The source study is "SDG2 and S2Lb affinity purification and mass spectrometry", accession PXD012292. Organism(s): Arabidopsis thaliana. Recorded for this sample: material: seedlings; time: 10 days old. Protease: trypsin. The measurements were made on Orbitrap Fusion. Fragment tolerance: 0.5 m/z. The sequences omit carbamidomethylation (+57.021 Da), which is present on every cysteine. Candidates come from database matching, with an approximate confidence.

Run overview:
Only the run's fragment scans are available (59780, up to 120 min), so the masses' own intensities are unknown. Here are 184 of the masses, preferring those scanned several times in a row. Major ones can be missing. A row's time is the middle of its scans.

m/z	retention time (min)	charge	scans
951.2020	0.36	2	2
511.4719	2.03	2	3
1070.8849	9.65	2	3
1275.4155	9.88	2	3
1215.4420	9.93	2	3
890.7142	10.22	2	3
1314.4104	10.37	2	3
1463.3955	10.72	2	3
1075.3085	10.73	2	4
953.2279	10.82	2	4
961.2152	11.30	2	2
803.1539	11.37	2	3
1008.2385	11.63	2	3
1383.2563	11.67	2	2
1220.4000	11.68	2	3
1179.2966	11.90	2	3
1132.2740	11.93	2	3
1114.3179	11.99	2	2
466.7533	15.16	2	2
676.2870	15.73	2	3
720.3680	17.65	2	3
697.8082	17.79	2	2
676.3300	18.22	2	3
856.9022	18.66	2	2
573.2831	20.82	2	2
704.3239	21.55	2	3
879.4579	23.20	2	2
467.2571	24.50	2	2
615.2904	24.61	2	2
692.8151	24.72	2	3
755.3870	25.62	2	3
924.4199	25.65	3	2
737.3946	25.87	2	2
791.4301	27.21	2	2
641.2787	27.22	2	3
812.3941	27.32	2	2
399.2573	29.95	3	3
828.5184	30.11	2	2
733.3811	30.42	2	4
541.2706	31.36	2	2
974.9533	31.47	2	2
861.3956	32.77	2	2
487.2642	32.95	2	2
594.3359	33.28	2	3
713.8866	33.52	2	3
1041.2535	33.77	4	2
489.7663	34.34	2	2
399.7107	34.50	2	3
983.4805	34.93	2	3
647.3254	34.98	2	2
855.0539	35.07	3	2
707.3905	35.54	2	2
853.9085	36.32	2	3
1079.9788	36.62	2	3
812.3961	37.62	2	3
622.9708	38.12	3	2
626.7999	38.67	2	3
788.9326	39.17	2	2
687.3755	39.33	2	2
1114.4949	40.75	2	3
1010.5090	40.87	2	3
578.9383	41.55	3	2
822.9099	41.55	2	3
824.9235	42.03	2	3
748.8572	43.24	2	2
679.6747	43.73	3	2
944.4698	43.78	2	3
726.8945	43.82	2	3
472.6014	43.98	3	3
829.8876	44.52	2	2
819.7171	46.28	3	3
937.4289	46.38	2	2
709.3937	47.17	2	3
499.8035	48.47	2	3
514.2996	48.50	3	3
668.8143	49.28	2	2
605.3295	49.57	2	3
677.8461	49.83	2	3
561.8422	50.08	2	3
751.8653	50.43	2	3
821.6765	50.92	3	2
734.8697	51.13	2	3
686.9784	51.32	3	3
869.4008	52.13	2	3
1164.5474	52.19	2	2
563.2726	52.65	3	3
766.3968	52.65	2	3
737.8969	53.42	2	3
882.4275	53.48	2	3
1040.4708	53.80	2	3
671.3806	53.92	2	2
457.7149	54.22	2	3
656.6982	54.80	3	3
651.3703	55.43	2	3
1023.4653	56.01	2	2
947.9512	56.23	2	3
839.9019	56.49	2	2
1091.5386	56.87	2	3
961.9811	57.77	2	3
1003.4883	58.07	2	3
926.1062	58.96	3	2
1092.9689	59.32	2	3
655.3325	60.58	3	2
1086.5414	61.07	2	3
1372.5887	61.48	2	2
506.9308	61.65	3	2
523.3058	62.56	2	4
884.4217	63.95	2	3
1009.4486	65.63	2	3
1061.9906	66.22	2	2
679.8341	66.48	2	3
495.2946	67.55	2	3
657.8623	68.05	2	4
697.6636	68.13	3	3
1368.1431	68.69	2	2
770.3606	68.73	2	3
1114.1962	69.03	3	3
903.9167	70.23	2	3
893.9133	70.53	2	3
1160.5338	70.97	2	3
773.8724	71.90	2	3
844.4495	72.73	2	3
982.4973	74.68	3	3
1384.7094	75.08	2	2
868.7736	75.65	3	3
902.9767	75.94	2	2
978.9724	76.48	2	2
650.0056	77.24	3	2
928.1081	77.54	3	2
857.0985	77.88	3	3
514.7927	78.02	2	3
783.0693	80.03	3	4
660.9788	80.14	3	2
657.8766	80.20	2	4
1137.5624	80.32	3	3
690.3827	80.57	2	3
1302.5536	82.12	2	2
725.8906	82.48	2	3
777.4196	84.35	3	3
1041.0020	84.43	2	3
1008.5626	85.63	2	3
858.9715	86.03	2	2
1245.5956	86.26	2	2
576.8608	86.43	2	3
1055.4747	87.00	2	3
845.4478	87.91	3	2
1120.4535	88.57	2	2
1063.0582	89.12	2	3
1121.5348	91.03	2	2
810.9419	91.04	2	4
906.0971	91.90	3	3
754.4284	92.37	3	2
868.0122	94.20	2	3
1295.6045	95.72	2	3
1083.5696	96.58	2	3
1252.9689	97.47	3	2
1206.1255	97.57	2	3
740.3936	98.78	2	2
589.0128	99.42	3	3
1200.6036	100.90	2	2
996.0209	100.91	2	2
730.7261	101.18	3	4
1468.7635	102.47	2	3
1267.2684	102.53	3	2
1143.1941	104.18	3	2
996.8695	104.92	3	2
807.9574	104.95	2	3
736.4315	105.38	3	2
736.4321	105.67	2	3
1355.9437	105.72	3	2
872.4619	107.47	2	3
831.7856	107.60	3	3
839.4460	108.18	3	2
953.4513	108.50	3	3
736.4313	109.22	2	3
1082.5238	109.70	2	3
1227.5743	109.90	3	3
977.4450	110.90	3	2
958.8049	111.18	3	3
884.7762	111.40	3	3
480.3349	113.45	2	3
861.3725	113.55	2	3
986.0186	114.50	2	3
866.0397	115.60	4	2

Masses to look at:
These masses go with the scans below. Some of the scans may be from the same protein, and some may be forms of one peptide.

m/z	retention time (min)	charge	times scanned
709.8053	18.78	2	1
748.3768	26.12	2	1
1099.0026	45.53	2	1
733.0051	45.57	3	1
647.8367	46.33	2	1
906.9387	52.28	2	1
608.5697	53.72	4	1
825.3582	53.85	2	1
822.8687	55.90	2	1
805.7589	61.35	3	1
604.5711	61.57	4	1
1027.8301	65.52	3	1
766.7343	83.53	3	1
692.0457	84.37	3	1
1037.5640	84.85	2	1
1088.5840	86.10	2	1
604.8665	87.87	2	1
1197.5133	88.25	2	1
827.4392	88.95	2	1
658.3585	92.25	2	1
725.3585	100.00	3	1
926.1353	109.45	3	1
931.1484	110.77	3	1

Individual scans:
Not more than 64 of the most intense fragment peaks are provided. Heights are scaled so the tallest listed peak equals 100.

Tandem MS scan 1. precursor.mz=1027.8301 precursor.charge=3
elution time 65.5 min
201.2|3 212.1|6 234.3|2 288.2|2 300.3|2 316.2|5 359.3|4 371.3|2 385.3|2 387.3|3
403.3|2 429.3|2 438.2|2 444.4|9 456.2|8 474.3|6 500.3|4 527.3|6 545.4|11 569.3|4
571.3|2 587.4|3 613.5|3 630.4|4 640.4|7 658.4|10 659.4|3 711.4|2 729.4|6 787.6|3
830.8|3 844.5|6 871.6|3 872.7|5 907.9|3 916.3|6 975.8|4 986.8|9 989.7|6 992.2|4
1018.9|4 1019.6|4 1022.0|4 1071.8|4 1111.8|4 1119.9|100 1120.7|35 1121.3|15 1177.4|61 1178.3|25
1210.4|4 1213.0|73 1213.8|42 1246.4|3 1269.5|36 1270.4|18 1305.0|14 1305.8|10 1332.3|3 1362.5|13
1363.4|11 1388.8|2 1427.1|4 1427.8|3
Top candidate: ASAEDALADPYFSGLSNSEREPTTQPISK [confident]
Fragment matches:
  212.1 b(3)-H2O
  234.3 y(2)
  359.3 b(4)
  444.4 y(4)
  456.2 b(5)-H2O
  474.3 b(5)
  527.3 b(6)-H2O
  545.4 b(6)
  630.4 a(7)
  640.4 b(7)-H2O
  658.4 b(7)
  659.4 b(7) isotope
  711.4 b(8)-H2O
  729.4 b(8)
  787.6 y(14)^2+
  844.5 b(9)
  871.6 y(8)
  872.7 y(16)^2+
  989.7 y(18)^2+
  1119.9 y(20)^2+
  1177.4 y(21)^2+
  1213.0 y(22)^2+
  1269.5 y(23)^2+
  1305.0 y(24)^2+
  1362.5 y(25)^2+

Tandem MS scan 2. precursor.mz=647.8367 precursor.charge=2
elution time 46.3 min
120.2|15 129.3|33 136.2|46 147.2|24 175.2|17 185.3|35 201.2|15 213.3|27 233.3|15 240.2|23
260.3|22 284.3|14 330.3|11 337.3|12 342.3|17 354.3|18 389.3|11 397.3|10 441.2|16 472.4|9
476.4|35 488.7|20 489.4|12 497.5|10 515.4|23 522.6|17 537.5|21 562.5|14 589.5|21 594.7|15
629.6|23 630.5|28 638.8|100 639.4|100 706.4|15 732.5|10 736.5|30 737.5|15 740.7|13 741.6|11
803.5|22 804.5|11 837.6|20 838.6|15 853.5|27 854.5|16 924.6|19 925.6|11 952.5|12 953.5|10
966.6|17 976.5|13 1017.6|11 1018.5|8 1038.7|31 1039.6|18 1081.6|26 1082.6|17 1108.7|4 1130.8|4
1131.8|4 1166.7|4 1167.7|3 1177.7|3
Top candidate: QQNSTFLSELK [confident]
Fragment matches:
  120.2 imm F
  129.3 y(1)-H2O
  147.2 y(1)
  240.2 b(2)-NH3
  260.3 y(2)
  354.3 b(3)-NH3
  389.3 y(3)
  441.2 b(4)-NH3
  476.4 y(4)
  589.5 y(5)
  638.8 precursor-H2O^2+
  706.4 b(6)
  736.5 y(6)
  737.5 y(6) isotope
  837.6 y(7)
  924.6 y(8)
  925.6 y(8) isotope
  1017.6 b(9)-H2O
  1038.7 y(9)
  1039.6 y(9) isotope
  1130.8 b(10)-H2O
  1131.8 b(10)-NH3
  1166.7 y(10)
  1167.7 y(10) isotope

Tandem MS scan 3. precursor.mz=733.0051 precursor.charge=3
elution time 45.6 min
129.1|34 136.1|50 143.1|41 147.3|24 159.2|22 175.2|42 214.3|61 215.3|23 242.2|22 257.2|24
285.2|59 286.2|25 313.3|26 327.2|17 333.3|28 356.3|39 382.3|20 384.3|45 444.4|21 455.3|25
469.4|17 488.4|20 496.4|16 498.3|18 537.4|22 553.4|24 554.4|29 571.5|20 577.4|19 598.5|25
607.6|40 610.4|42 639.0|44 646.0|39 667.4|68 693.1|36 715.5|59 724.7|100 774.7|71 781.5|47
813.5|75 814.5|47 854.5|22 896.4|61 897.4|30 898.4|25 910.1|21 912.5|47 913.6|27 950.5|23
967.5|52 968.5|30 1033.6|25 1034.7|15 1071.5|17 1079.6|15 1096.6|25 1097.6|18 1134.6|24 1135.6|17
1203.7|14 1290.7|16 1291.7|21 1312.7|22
Top candidate: AAAAVASTLESEEADNGGGYSAR [confident]
Fragment matches:
  136.1 imm Y
  143.1 b(2)
  175.2 y(1)
  214.3 b(3)
  257.2 a(4)
  285.2 b(4)
  333.3 y(3)
  356.3 a(5)
  384.3 b(5)
  455.3 b(6)
  496.4 y(4)
  553.4 y(5)
  610.4 y(6)
  667.4 y(7)
  781.5 y(8)
  896.4 y(9)
  897.4 y(9) isotope
  950.5 y(10)-NH3
  967.5 y(10)
  968.5 y(10) isotope
  1096.6 y(11)
  1097.6 y(11) isotope
  1312.7 y(13)

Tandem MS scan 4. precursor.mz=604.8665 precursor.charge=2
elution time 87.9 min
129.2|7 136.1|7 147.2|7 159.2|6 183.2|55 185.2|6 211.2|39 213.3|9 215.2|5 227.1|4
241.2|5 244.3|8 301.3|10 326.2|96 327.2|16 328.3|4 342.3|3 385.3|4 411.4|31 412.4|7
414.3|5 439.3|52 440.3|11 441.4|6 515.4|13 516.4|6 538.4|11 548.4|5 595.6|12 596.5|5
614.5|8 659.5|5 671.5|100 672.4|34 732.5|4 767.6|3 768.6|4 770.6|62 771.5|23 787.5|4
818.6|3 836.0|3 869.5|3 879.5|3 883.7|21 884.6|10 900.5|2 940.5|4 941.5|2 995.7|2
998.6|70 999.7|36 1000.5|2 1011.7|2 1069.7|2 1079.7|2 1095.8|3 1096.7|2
Top candidate: [Delta:H(2)C(2)]-LADLVGVTLGPK [probable]
Fragment matches:
  129.2 y(1)-H2O
  147.2 y(1)
  183.2 a(2)
  211.2 b(2)
  227.1 y(2)-NH3
  244.3 y(2)
  301.3 y(3)
  326.2 b(3)
  411.4 a(4)
  414.3 y(4)
  439.3 b(4)
  440.3 b(4) isotope
  515.4 y(5)
  516.4 y(5) isotope
  538.4 b(5)
  614.5 y(6)
  671.5 y(7)
  672.4 y(7) isotope
  767.6 a(8)
  770.6 y(8)
  771.5 y(8) isotope
  883.7 y(9)
  884.6 y(9) isotope
  998.6 y(10)
  999.7 y(10) isotope
  1069.7 y(11)

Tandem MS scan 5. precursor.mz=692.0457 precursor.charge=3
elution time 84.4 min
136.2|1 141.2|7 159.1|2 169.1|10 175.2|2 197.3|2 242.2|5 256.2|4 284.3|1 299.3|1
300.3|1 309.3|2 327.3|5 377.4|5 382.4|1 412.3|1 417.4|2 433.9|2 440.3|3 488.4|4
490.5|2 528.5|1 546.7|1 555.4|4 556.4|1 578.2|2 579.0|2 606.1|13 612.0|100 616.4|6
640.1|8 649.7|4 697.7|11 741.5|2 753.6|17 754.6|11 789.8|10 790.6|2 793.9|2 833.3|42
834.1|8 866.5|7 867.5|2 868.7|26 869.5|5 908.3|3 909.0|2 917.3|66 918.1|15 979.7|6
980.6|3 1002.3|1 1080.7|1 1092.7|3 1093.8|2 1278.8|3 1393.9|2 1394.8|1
Top candidate: AGLPASAIDWLLLHQANQR [confident]
Fragment matches:
  175.2 y(1)
  242.2 b(3)
  377.4 y(6)^2+
  417.4 y(3)
  433.9 y(7)^2+
  488.4 y(4)
  490.5 y(8)^2+
  606.1 y(16)-H2O^3+ or y(16)-NH3^3+
  612.0 y(16)^3+
  616.4 y(5)
  640.1 y(10)^2+
  649.7 y(17)^3+
  697.7 y(11)^2+
  753.6 y(6)
  789.8 y(13)^2+
  833.3 y(14)^2+
  866.5 y(7)
  867.5 y(7) isotope
  868.7 y(15)^2+
  908.3 y(16)-H2O^2+
  917.3 y(16)^2+
  979.7 y(8)
  980.6 y(8) isotope
  1092.7 y(9)
  1093.8 y(9) isotope
  1278.8 y(10)
  1393.9 y(11)
  1394.8 y(11) isotope

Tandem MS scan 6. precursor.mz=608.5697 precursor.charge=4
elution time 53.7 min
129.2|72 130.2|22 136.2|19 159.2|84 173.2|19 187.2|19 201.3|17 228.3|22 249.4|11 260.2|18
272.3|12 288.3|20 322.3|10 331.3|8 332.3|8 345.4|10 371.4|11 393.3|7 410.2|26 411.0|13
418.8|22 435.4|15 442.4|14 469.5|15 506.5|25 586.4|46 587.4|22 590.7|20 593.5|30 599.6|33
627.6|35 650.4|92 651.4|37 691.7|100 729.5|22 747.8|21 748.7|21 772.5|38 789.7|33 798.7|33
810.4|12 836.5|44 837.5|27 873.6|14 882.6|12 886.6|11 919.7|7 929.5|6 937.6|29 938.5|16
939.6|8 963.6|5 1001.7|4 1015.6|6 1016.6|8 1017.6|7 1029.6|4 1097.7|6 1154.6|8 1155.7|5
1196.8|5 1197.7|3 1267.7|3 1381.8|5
Top candidate: VKPGHTIATSGFGAGLTWGSAIM[Oxidation]R [confident]
Fragment matches:
  159.2 imm W
  228.3 b(2)
  260.2 b(5)^2+
  322.3 y(2)
  418.8 y(7)^2+ or b(13)^3+
  435.4 y(3)
  442.4 b(14)^3+
  469.5 y(8)^2+
  506.5 y(4)
  593.5 y(5)
  627.6 b(13)^2+
  650.4 y(6)
  651.4 y(6) isotope
  691.7 b(15)^2+
  789.7 b(17)-H2O^2+
  798.7 b(17)^2+
  836.5 y(7)
  837.5 y(7) isotope
  882.6 b(18)-H2O^2+
  919.7 y(8)-H2O
  937.6 y(8)
  938.5 y(8) isotope
  963.6 b(20)^2+
  1016.6 y(20)-H2O^2+
  1196.8 b(12)
  1197.7 b(12) isotope
  1381.8 b(15)

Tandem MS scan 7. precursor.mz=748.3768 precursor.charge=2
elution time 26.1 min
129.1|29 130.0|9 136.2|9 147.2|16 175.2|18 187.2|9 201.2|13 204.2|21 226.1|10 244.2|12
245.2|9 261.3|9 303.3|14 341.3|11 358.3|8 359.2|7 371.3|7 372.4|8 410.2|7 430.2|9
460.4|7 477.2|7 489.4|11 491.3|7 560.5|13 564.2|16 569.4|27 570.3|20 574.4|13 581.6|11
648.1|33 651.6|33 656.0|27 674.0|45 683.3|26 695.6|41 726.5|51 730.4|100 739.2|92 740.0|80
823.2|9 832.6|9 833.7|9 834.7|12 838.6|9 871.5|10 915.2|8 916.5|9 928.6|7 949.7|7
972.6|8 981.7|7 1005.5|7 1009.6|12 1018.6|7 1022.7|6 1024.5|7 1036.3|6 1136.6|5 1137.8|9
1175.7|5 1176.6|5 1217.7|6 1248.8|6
Top candidate: ETKTTGSDSETVLK [unlikely]
Fragment matches:
  129.1 y(1)-H2O
  147.2 y(1)
  341.3 b(3)-H2O or y(3)-H2O
  560.5 y(11)-H2O^2+ or b(11)-H2O^2+
  569.4 y(11)^2+ or b(11)^2+
  739.2 precursor-H2O^2+
  1036.3 b(10)
  1137.8 y(11) or b(11)
  1248.8 y(12)-NH3

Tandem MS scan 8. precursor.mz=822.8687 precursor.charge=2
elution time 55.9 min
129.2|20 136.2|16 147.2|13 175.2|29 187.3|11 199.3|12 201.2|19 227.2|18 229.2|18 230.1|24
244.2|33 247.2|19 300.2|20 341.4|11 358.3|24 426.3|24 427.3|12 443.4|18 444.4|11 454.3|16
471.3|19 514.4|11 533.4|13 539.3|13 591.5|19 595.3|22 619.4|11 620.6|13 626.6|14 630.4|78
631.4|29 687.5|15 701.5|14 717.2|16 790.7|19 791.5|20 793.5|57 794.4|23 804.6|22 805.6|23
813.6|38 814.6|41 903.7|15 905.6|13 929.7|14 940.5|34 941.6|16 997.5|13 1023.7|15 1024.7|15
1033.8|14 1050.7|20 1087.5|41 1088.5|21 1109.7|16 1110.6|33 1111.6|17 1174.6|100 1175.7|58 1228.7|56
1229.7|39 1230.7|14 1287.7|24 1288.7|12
Top candidate: GGDQLSFM[Oxidation]YPSGVDR [confident]
Fragment matches:
  136.2 imm Y
  175.2 y(1)
  230.1 b(3)
  358.3 b(4)
  443.4 a(5)
  454.3 b(5)-NH3
  471.3 b(5)
  533.4 y(5)
  630.4 y(6)
  631.4 y(6) isotope
  793.5 y(7)
  813.6 precursor-H2O^2+
  940.5 y(8)
  941.6 y(8) isotope
  997.5 b(9)-H2O
  1087.5 y(9)
  1088.5 y(9) isotope
  1174.6 y(10)
  1175.7 y(10) isotope
  1287.7 y(11)
  1288.7 y(11) isotope

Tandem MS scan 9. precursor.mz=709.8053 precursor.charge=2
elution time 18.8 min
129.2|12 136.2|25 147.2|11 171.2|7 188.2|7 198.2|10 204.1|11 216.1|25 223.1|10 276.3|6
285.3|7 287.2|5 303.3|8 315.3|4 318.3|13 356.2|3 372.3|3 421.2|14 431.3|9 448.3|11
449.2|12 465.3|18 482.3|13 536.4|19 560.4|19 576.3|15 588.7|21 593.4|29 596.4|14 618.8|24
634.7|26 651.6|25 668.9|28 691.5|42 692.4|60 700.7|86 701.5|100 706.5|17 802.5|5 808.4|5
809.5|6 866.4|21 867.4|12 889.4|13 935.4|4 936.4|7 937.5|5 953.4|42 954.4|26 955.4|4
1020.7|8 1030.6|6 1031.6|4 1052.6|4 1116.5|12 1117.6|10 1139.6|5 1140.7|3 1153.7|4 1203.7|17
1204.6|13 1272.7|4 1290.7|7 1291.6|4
Top candidate: QSSYSCIQM[Oxidation]NGK [confident]
Fragment matches:
  129.2 y(1)-H2O
  136.2 imm Y
  147.2 y(1)
  188.2 a(2)
  198.2 b(2)-H2O
  204.1 y(2)
  216.1 b(2)
  285.3 b(3)-H2O
  303.3 b(3)
  318.3 y(3)
  448.3 b(4)-H2O or y(4)-NH3
  449.2 b(4)-NH3
  465.3 y(4)
  576.3 y(5)-NH3
  593.4 y(5)
  700.7 precursor-H2O^2+
  706.5 y(6)
  808.4 b(7)-H2O
  809.5 b(7)-NH3
  866.4 y(7)
  867.4 y(7) isotope
  935.4 y(8)-H2O
  953.4 y(8)
  1116.5 y(9)
  1117.6 y(9) isotope
  1203.7 y(10)
  1204.6 y(10) isotope
  1290.7 y(11)
  1291.6 y(11) isotope

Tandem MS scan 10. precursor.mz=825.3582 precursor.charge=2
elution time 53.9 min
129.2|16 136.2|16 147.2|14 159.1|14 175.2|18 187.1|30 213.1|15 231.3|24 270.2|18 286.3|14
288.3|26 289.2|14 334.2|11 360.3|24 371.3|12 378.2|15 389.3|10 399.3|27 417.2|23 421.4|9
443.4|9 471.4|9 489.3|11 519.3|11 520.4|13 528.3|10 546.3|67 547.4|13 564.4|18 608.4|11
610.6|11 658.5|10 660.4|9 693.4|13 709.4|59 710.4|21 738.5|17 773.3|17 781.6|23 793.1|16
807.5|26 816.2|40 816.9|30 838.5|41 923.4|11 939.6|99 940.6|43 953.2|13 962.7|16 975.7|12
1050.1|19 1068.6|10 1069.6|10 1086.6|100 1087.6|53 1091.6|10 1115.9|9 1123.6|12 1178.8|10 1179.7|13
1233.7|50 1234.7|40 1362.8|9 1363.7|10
Top candidate: GETEFFTEYGEANR [confident]
Fragment matches:
  136.2 imm Y
  159.1 a(2)
  175.2 y(1)
  187.1 b(2)
  270.2 b(3)-H2O
  288.3 b(3)
  360.3 y(3)
  389.3 a(4)
  399.3 b(4)-H2O
  417.2 b(4)
  489.3 y(4)
  528.3 y(5)-H2O
  546.3 y(5)
  547.4 y(5) isotope
  564.4 b(5)
  693.4 b(6)-H2O
  709.4 y(6)
  710.4 y(6) isotope
  816.2 precursor-H2O^2+
  838.5 y(7)
  923.4 b(8)-H2O
  939.6 y(8)
  940.6 y(8) isotope
  1068.6 y(9)-H2O
  1069.6 y(9)-NH3
  1086.6 y(9)
  1087.6 y(9) isotope
  1233.7 y(10)
  1234.7 y(10) isotope
  1362.8 y(11)

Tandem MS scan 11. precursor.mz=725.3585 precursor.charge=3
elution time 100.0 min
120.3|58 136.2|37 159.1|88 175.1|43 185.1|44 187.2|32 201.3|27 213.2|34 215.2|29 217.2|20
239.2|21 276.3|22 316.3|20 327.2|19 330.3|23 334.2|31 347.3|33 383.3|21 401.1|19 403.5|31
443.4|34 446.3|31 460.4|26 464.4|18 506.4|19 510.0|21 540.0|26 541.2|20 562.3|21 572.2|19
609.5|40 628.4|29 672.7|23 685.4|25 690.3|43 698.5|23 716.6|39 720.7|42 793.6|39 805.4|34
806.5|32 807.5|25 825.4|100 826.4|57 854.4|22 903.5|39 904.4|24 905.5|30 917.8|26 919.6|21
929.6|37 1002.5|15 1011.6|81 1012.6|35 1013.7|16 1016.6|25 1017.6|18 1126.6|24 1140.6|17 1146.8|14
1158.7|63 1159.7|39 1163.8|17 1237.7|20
Top candidate: VSFNDAPTAIFWTDYVATR [confident]
Fragment matches:
  120.3 imm F
  136.2 imm Y
  159.1 imm W
  175.1 y(1)
  187.2 b(2)
  276.3 y(2)
  316.3 b(3)-H2O
  330.3 y(3)-NH3
  334.2 b(3)
  347.3 y(3)
  443.4 b(9)-H2O^2+
  446.3 y(4)
  506.4 y(8)^2+
  609.5 y(5)
  825.4 y(7)
  826.4 y(7) isotope
  903.5 b(9)
  904.4 b(9) isotope
  905.5 b(16)-H2O^2+
  1011.6 y(8)
  1012.6 y(8) isotope
  1016.6 b(10)
  1017.6 b(10) isotope
  1140.6 y(9)-H2O
  1158.7 y(9)
  1159.7 y(9) isotope
  1163.8 b(11)

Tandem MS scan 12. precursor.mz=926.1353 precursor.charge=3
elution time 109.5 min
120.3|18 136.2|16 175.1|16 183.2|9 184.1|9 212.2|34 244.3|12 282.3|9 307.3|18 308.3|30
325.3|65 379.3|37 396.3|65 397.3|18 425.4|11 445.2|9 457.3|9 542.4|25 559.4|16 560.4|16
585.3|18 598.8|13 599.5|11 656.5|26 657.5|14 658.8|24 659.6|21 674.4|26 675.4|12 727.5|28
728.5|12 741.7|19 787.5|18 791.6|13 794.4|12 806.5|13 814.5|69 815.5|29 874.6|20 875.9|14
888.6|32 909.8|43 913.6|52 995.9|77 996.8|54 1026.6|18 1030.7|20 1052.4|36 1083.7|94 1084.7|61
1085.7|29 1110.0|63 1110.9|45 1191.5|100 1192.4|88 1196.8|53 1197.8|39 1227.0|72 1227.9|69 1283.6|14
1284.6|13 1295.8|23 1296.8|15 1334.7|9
Top candidate: NPLAYDITAACSGFVLGLVSAACHIR [confident]
Fragment matches:
  120.3 imm F
  136.2 imm Y
  175.1 y(1)
  212.2 b(2)
  307.3 b(3)-H2O
  308.3 b(3)-NH3
  325.3 b(3)
  379.3 b(4)-NH3
  396.3 b(4)
  397.3 b(4) isotope
  425.4 y(3)
  457.3 y(8)^2+
  542.4 y(10)^2+ or b(5)-NH3
  559.4 b(5)
  585.3 y(4)
  656.5 y(5)
  657.5 y(5) isotope
  674.4 b(6)
  675.4 b(6) isotope
  727.5 y(6)
  728.5 y(6) isotope
  741.7 b(14)^2+ or y(14)-H2O^2+
  787.5 b(7)
  794.4 y(15)^2+
  814.5 y(7)
  815.5 y(7) isotope
  888.6 b(8) or y(25)^3+
  909.8 y(17)^2+
  913.6 y(8)
  995.9 y(19)^2+
  1026.6 y(9)
  1030.7 b(10)
  1052.4 y(20)^2+
  1083.7 y(10)
  1084.7 y(10) isotope
  1110.0 y(21)^2+
  1191.5 y(22)^2+
  1196.8 y(11)
  1197.8 y(11) isotope
  1227.0 y(23)^2+
  1283.6 y(24)^2+
  1295.8 y(12)
  1296.8 y(12) isotope
  1334.7 b(13)

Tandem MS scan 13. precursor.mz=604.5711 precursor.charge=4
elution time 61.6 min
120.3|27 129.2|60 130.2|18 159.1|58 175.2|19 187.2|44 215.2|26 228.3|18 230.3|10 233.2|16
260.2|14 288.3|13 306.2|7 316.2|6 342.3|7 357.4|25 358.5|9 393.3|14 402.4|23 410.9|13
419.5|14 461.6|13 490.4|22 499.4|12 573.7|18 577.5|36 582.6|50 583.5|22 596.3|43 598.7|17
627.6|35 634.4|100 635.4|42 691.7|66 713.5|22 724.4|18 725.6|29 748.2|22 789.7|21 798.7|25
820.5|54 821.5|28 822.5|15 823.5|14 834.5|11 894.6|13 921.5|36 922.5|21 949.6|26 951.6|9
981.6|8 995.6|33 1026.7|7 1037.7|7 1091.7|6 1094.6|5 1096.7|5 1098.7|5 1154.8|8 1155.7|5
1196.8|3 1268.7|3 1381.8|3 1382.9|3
Compared with scan 6, this peptide measures about 15.99 Da lighter. Recurring here: that scan's b(2), b(5)^2+, b(12), b(13)^2+, b(15), b(15)^2+ and b(17)^2+. Shifted by that mass: scan 6's y(2) to 306.2, y(4) to 490.4, y(5) to 577.5, y(6) to 634.4, y(7) to 820.5.
Top candidate: VKPGHTIATSGFGAGLTWGSAIMR [confident]
Fragment matches:
  120.3 imm F
  159.1 imm W
  175.2 y(1)
  228.3 b(2)
  260.2 b(5)^2+
  288.3 y(2)-H2O
  306.2 y(2)
  410.9 y(7)^2+
  461.6 y(8)^2+ or b(15)^3+
  490.4 y(4)
  499.4 b(16)^3+
  577.5 y(5)
  627.6 b(13)^2+
  634.4 y(6)
  635.4 y(6) isotope
  691.7 b(15)^2+
  748.2 b(16)^2+
  789.7 b(17)-H2O^2+
  798.7 b(17)^2+
  820.5 y(7)
  821.5 y(7) isotope
  921.5 y(8)
  922.5 y(8) isotope
  1091.7 y(10)
  1094.6 y(22)^2+
  1196.8 b(12)
  1381.8 b(15)
  1382.9 b(15) isotope

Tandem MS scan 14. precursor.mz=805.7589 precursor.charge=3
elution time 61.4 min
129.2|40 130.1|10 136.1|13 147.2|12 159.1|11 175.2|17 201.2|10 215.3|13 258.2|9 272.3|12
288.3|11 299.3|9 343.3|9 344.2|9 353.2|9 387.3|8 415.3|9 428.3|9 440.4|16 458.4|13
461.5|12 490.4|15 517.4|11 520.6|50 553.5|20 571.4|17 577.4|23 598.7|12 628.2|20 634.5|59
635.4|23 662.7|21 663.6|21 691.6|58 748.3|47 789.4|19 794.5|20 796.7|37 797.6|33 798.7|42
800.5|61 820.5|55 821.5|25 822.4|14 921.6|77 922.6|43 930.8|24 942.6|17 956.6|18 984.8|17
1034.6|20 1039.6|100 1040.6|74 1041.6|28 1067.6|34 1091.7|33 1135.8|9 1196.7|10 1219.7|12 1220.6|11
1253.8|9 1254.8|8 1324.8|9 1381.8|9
The same neutral mass as scan 13, at another charge and at about the same time. Shared peaks include scan 13's b(17)^2+, y(1), y(4), y(5), y(6), y(7), y(8) and y(10).
Top candidate: VKPGHTIATSGFGAGLTWGSAIMR [probable]
Fragment matches:
  159.1 imm W
  175.2 y(1)
  288.3 y(2)-H2O
  461.5 y(8)^2+ or b(15)^3+
  490.4 y(4)
  577.4 y(5)
  634.5 y(6)
  635.4 y(6) isotope
  691.6 b(15)^2+
  748.3 b(16)^2+
  798.7 b(17)^2+
  820.5 y(7)
  821.5 y(7) isotope
  921.6 y(8)
  922.6 y(8) isotope
  1034.6 y(9)
  1091.7 y(10)
  1196.7 b(12)
  1219.7 y(12)
  1220.6 y(12) isotope
  1253.8 b(13)
  1254.8 b(13) isotope
  1324.8 b(14)
  1381.8 b(15)

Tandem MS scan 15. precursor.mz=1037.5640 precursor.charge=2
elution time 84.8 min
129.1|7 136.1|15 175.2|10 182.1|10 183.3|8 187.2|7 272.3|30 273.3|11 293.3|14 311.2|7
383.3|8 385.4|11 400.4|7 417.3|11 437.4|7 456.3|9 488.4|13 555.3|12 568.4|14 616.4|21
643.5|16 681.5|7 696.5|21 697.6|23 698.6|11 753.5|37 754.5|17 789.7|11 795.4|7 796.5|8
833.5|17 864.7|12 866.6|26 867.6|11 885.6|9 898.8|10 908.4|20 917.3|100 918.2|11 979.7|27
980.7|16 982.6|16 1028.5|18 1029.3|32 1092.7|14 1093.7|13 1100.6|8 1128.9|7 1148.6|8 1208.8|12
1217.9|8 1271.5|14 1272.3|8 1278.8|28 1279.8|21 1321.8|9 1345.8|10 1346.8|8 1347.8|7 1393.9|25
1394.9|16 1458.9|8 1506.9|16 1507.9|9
The same neutral mass as scan 5, at another charge and at about the same time. The peaks in common include that scan's y(7), y(8), y(9), y(10), y(11), y(11)^2+, y(13)^2+ and y(16)^2+.
Top candidate: AGLPASAIDWLLLHQANQR [confident]
Fragment matches:
  129.1 b(2)
  175.2 y(1)
  311.2 a(4)
  400.4 y(3)-NH3
  417.3 y(3)
  488.4 y(4)
  568.4 b(7)
  616.4 y(5)
  681.5 b(8)
  697.6 y(11)^2+
  753.5 y(6)
  754.5 y(6) isotope
  789.7 y(13)^2+
  796.5 b(9)
  866.6 y(7)
  867.6 y(7) isotope
  917.3 y(16)^2+
  979.7 y(8)
  980.7 y(8) isotope
  982.6 b(10)
  1028.5 precursor-H2O^2+
  1092.7 y(9)
  1208.8 b(12)
  1278.8 y(10)
  1279.8 y(10) isotope
  1321.8 b(13)
  1393.9 y(11)
  1394.9 y(11) isotope
  1458.9 b(14)
  1506.9 y(12)
  1507.9 y(12) isotope

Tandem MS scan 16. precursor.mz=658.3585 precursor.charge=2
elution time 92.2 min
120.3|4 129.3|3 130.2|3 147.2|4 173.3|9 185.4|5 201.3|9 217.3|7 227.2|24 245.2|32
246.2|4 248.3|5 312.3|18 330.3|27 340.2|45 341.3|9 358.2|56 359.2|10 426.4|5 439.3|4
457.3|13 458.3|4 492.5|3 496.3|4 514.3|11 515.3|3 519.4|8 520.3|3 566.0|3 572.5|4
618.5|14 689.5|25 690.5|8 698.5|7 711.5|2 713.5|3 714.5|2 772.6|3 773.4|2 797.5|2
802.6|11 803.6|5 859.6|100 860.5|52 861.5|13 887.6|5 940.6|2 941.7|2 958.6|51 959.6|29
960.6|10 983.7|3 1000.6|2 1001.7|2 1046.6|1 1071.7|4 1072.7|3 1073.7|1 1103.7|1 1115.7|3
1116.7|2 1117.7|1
Top candidate: [Acetyl]-DSLVGLAVEAATK [likely]
Fragment matches:
  147.2 y(1)
  217.3 a(2)
  227.2 b(2)-H2O
  245.2 b(2)
  248.3 y(2)
  330.3 a(3)
  340.2 b(3)-H2O
  358.2 b(3)
  359.2 b(3) isotope
  439.3 b(4)-H2O
  457.3 b(4)
  458.3 b(4) isotope
  496.3 b(5)-H2O
  514.3 b(5)
  515.3 b(5) isotope
  519.4 y(5)
  520.3 y(5) isotope
  618.5 y(6)
  689.5 y(7)
  690.5 y(7) isotope
  698.5 b(7)
  797.5 b(8)
  802.6 y(8)
  803.6 y(8) isotope
  859.6 y(9)
  860.5 y(9) isotope
  940.6 y(10)-H2O
  958.6 y(10)
  959.6 y(10) isotope
  1071.7 y(11)
  1072.7 y(11) isotope

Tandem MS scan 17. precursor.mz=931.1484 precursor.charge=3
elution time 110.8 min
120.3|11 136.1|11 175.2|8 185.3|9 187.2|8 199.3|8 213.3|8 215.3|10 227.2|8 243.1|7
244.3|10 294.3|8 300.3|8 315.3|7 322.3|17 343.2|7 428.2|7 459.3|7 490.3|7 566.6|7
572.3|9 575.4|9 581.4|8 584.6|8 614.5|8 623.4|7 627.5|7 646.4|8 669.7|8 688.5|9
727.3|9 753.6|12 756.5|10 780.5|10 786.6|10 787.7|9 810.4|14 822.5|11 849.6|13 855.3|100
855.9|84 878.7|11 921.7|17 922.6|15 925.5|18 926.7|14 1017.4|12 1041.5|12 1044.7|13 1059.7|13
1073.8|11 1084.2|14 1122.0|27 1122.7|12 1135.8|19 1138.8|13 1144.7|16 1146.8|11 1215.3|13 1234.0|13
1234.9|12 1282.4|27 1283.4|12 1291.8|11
Top candidate: GAVPPVVSFNLGSLGFLTSHPFEDFR picked at isotope +1 [likely]
Fragment matches:
  120.3 imm F
  175.2 y(1)
  322.3 y(2)
  566.6 y(4)
  646.4 y(17)^3+
  810.4 y(6)
  855.3 y(15)^2+ or y(23)^3+
  1135.8 y(9) or y(20)^2+
  1138.8 b(12)
  1234.0 y(22)^2+
  1282.4 y(23)^2+

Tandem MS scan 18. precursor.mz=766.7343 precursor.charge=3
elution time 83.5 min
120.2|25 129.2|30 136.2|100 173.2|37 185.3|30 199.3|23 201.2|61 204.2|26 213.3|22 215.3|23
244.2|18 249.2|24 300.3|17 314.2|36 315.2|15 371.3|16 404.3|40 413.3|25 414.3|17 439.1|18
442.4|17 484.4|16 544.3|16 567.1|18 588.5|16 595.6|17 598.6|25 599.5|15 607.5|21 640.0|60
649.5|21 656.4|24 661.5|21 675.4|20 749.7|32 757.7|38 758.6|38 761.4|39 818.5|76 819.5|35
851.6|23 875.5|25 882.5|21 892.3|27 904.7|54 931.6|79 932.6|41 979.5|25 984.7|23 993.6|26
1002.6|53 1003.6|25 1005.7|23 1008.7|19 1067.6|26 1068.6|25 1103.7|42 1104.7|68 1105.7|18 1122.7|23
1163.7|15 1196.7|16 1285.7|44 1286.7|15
Top candidate: AEIVKDTFYQTALDDAISLGK [confident]
Fragment matches:
  120.2 imm F
  129.2 y(1)-H2O
  136.2 imm Y
  173.2 a(2)
  201.2 b(2)
  204.2 y(2)
  300.3 y(3)-NH3
  314.2 b(3)
  404.3 y(4)
  413.3 b(4)
  588.5 y(6)
  598.6 b(10)^2+
  607.5 y(12)-H2O^2+
  640.0 b(11)-H2O^2+
  656.4 b(6)
  818.5 y(8)
  819.5 y(8) isotope
  904.7 b(8)
  931.6 y(9)
  932.6 y(9) isotope
  1002.6 y(10)
  1003.6 y(10) isotope
  1067.6 b(9)
  1103.7 y(11)

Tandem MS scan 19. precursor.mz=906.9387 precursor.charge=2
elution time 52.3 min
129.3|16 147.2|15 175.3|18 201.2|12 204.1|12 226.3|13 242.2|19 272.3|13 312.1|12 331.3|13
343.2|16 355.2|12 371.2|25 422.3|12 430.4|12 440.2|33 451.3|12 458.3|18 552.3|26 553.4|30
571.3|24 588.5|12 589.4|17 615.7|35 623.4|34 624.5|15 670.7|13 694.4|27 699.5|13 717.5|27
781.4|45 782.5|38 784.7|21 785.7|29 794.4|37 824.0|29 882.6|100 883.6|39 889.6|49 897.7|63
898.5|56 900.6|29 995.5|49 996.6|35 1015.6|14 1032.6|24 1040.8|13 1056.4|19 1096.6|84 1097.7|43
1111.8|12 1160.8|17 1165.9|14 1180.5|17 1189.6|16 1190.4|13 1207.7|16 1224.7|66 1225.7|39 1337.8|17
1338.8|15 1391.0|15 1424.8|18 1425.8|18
Top candidate: ETGTSLQTLTSAATM[Oxidation]ER [confident]
Fragment matches:
  175.3 y(1)
  371.2 b(4)-H2O
  451.3 y(3)
  458.3 b(5)-H2O
  552.3 y(4)
  571.3 b(6)-H2O
  589.4 b(6)
  623.4 y(5)
  624.5 y(5) isotope
  694.4 y(6)
  699.5 b(7)-H2O
  717.5 b(7)
  781.4 y(7)
  882.6 y(8)
  883.6 y(8) isotope
  897.7 precursor-H2O^2+
  995.5 y(9)
  996.6 y(9) isotope
  1015.6 b(10)-NH3
  1032.6 b(10)
  1096.6 y(10)
  1097.7 y(10) isotope
  1224.7 y(11)
  1225.7 y(11) isotope
  1337.8 y(12)
  1338.8 y(12) isotope
  1424.8 y(13)
  1425.8 y(13) isotope

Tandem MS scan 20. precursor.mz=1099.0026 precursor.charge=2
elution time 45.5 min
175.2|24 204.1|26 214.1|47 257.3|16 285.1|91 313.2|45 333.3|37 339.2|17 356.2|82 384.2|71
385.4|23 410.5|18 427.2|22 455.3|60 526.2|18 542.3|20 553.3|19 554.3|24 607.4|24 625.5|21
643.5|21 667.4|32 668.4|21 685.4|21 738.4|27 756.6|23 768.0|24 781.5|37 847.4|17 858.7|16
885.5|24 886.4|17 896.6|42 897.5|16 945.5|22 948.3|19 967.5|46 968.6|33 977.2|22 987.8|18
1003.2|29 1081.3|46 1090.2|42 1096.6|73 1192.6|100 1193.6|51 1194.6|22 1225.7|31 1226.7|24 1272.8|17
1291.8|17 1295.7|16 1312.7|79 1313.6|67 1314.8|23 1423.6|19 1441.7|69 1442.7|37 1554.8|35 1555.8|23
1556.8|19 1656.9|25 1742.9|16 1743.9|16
Same neutral mass as scan 3, at another charge and at about the same time. Shared peaks include scan 3's y(3), y(5), y(7), y(8), y(9), y(10), y(11) and y(13).
Top candidate: AAAAVASTLESEEADNGGGYSAR [confident]
Fragment matches:
  175.2 y(1)
  214.1 b(3)
  257.3 a(4)
  285.1 b(4)
  333.3 y(3)
  384.2 b(5)
  385.4 b(5) isotope
  455.3 b(6)
  542.3 b(7)
  553.3 y(5)
  625.5 b(8)-H2O
  643.5 b(8)
  667.4 y(7)
  738.4 b(9)-H2O
  756.6 b(9)
  781.5 y(8)
  885.5 b(10)
  886.4 b(10) isotope
  896.6 y(9)
  897.5 y(9) isotope
  967.5 y(10)
  968.6 y(10) isotope
  1090.2 precursor-H2O^2+
  1096.6 y(11)
  1225.7 y(12)
  1226.7 y(12) isotope
  1312.7 y(13)
  1313.6 y(13) isotope
  1423.6 y(14)-H2O
  1441.7 y(14)
  1442.7 y(14) isotope
  1554.8 y(15)
  1555.8 y(15) isotope
  1742.9 y(17)
  1743.9 y(17) isotope

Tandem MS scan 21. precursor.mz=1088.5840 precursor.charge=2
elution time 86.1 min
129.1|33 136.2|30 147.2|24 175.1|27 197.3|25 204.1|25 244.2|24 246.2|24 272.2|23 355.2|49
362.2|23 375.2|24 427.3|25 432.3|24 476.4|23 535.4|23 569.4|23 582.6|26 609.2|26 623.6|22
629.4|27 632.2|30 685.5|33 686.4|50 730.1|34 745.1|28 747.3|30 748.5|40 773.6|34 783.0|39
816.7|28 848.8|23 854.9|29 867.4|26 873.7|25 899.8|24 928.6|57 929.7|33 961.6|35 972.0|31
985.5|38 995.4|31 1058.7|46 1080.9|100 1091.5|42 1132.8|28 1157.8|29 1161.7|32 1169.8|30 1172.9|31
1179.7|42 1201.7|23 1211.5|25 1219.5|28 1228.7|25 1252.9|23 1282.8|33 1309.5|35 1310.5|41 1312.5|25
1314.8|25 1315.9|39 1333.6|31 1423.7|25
Top candidate: no reliable match

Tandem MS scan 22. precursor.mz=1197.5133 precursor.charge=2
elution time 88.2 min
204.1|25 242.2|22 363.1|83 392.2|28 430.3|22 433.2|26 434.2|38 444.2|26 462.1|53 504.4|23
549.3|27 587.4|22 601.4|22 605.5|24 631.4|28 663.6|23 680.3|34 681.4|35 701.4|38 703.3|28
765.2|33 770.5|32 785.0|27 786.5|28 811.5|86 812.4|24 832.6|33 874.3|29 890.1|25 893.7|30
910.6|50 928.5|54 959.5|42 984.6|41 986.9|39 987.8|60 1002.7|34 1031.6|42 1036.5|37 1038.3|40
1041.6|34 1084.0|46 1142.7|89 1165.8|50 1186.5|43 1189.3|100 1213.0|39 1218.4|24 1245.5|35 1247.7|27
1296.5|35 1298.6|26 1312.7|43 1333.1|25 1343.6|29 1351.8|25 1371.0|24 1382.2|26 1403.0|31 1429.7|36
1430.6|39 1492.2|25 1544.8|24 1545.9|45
Top candidate: CSDVSSTIDSSLTMVMGDDM[Oxidation]VK [probable]
Fragment matches:
  363.1 b(3)
  444.2 b(4)-H2O
  462.1 b(4)
  549.3 b(5)
  605.5 y(5)-H2O
  680.3 y(6)
  811.5 y(7)
  812.4 y(7) isotope
  832.6 b(8)-H2O
  910.6 y(8)
  1041.6 y(9)
  1142.7 y(10)
  1429.7 y(13)
  1430.6 y(13) isotope
  1544.8 y(14)

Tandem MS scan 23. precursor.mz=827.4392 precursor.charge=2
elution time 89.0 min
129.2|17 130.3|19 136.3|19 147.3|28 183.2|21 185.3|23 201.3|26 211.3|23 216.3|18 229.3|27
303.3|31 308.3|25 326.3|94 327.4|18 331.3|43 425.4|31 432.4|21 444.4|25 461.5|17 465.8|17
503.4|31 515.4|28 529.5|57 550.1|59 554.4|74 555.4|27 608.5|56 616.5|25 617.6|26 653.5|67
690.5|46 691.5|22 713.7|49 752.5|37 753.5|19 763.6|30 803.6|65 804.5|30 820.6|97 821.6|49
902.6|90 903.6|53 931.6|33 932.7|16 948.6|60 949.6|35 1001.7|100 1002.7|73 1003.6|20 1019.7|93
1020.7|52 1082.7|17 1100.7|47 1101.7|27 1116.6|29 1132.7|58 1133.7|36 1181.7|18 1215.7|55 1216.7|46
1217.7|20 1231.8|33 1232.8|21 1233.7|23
Top candidate: [Delta:H(2)C(2)]-DSPLDVVVINDTGGVK [probable]
Fragment matches:
  129.2 y(1)-H2O
  147.3 y(1)
  201.3 a(2)
  211.3 b(2)-H2O
  229.3 b(2)
  303.3 y(3)
  308.3 b(3)-H2O
  326.3 b(3)
  444.4 y(5)-NH3
  461.5 y(5)
  554.4 b(5)
  555.4 b(5) isotope
  608.5 y(12)^2+
  653.5 b(6)
  690.5 y(7)
  691.5 y(7) isotope
  713.7 y(14)^2+
  752.5 b(7)
  753.5 b(7) isotope
  803.6 y(8)
  804.5 y(8) isotope
  902.6 y(9)
  903.6 y(9) isotope
  1001.7 y(10)
  1002.7 y(10) isotope
  1082.7 y(11)-H2O
  1100.7 y(11)
  1101.7 y(11) isotope
  1215.7 y(12)
  1216.7 y(12) isotope

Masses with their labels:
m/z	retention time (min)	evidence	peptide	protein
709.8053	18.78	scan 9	QSSYSCIQM[Oxidation]NGK	At1g62640
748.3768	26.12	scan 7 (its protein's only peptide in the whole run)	ETKTTGSDSETVLK (only a guess)	PP2C5, if the peptide is right (rests on one peptide)
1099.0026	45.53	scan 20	AAAAVASTLESEEADNGGGYSAR	MPK8
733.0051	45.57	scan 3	AAAAVASTLESEEADNGGGYSAR	MPK8
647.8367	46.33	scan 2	QQNSTFLSELK	NOT1
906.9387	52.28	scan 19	ETGTSLQTLTSAATM[Oxidation]ER	NOT1
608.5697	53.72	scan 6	VKPGHTIATSGFGAGLTWGSAIM[Oxidation]R	At1g62640
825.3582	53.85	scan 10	GETEFFTEYGEANR	MPK8
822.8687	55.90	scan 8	GGDQLSFM[Oxidation]YPSGVDR	MPK8
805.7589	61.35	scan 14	VKPGHTIATSGFGAGLTWGSAIMR	At1g62640
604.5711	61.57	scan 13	VKPGHTIATSGFGAGLTWGSAIMR	At1g62640
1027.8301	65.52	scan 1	ASAEDALADPYFSGLSNSEREPTTQPISK	MPK8
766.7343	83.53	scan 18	AEIVKDTFYQTALDDAISLGK	NADK2
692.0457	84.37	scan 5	AGLPASAIDWLLLHQANQR	At1g62640
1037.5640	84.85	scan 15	AGLPASAIDWLLLHQANQR	At1g62640
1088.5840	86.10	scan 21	unassigned	-
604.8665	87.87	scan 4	[Delta:H(2)C(2)]-LADLVGVTLGPK	CPN60B1 (or a close relative)
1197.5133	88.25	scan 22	CSDVSSTIDSSLTMVMGDDM[Oxidation]VK	GAPA2
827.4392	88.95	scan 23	[Delta:H(2)C(2)]-DSPLDVVVINDTGGVK	GAPA2
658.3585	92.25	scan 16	[Acetyl]-DSLVGLAVEAATK (uncertain)	At1g62640, if the peptide is right
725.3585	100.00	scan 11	VSFNDAPTAIFWTDYVATR	MPK8 (or a close relative)
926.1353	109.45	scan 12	NPLAYDITAACSGFVLGLVSAACHIR	At1g62640
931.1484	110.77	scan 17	GAVPPVVSFNLGSLGFLTSHPFEDFR picked at isotope +1 (uncertain)	NADK2, if the peptide is right

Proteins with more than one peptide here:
- Scans 1, 3, 8, 10, 11 and 20: 5 peptides of Mitogen-activated protein kinase 8 (MPK8, Q9LM33). These scans cover residues 90-103, 254-272, 384-412, 449-463 and 519-541 of its 589 residues. 1 of the peptides could also come from a close relative.
- Scans 2 and 19: 2 peptides of Transcription regulator (NOT1, F4HVV6). These scans cover residues 1636-1652 and 2238-2248 of its 2431 residues.
- Scans 5, 6, 9, 12, 13, 14 and 15: 4 peptides of Beta-ketoacyl-[acyl-carrier-protein] synthase III, chloroplastic (At1g62640, P49243). These scans cover residues 169-194, 285-296, 317-335 and 379-402 of its 404 residues. Scan 16 may belong here too.
- Scans 22 and 23: 2 peptides of Glyceraldehyde-3-phosphate dehydrogenase GAPA2, chloroplastic (GAPA2, Q9LPW0). These scans cover residues 88-103 and 351-372 of its 399 residues.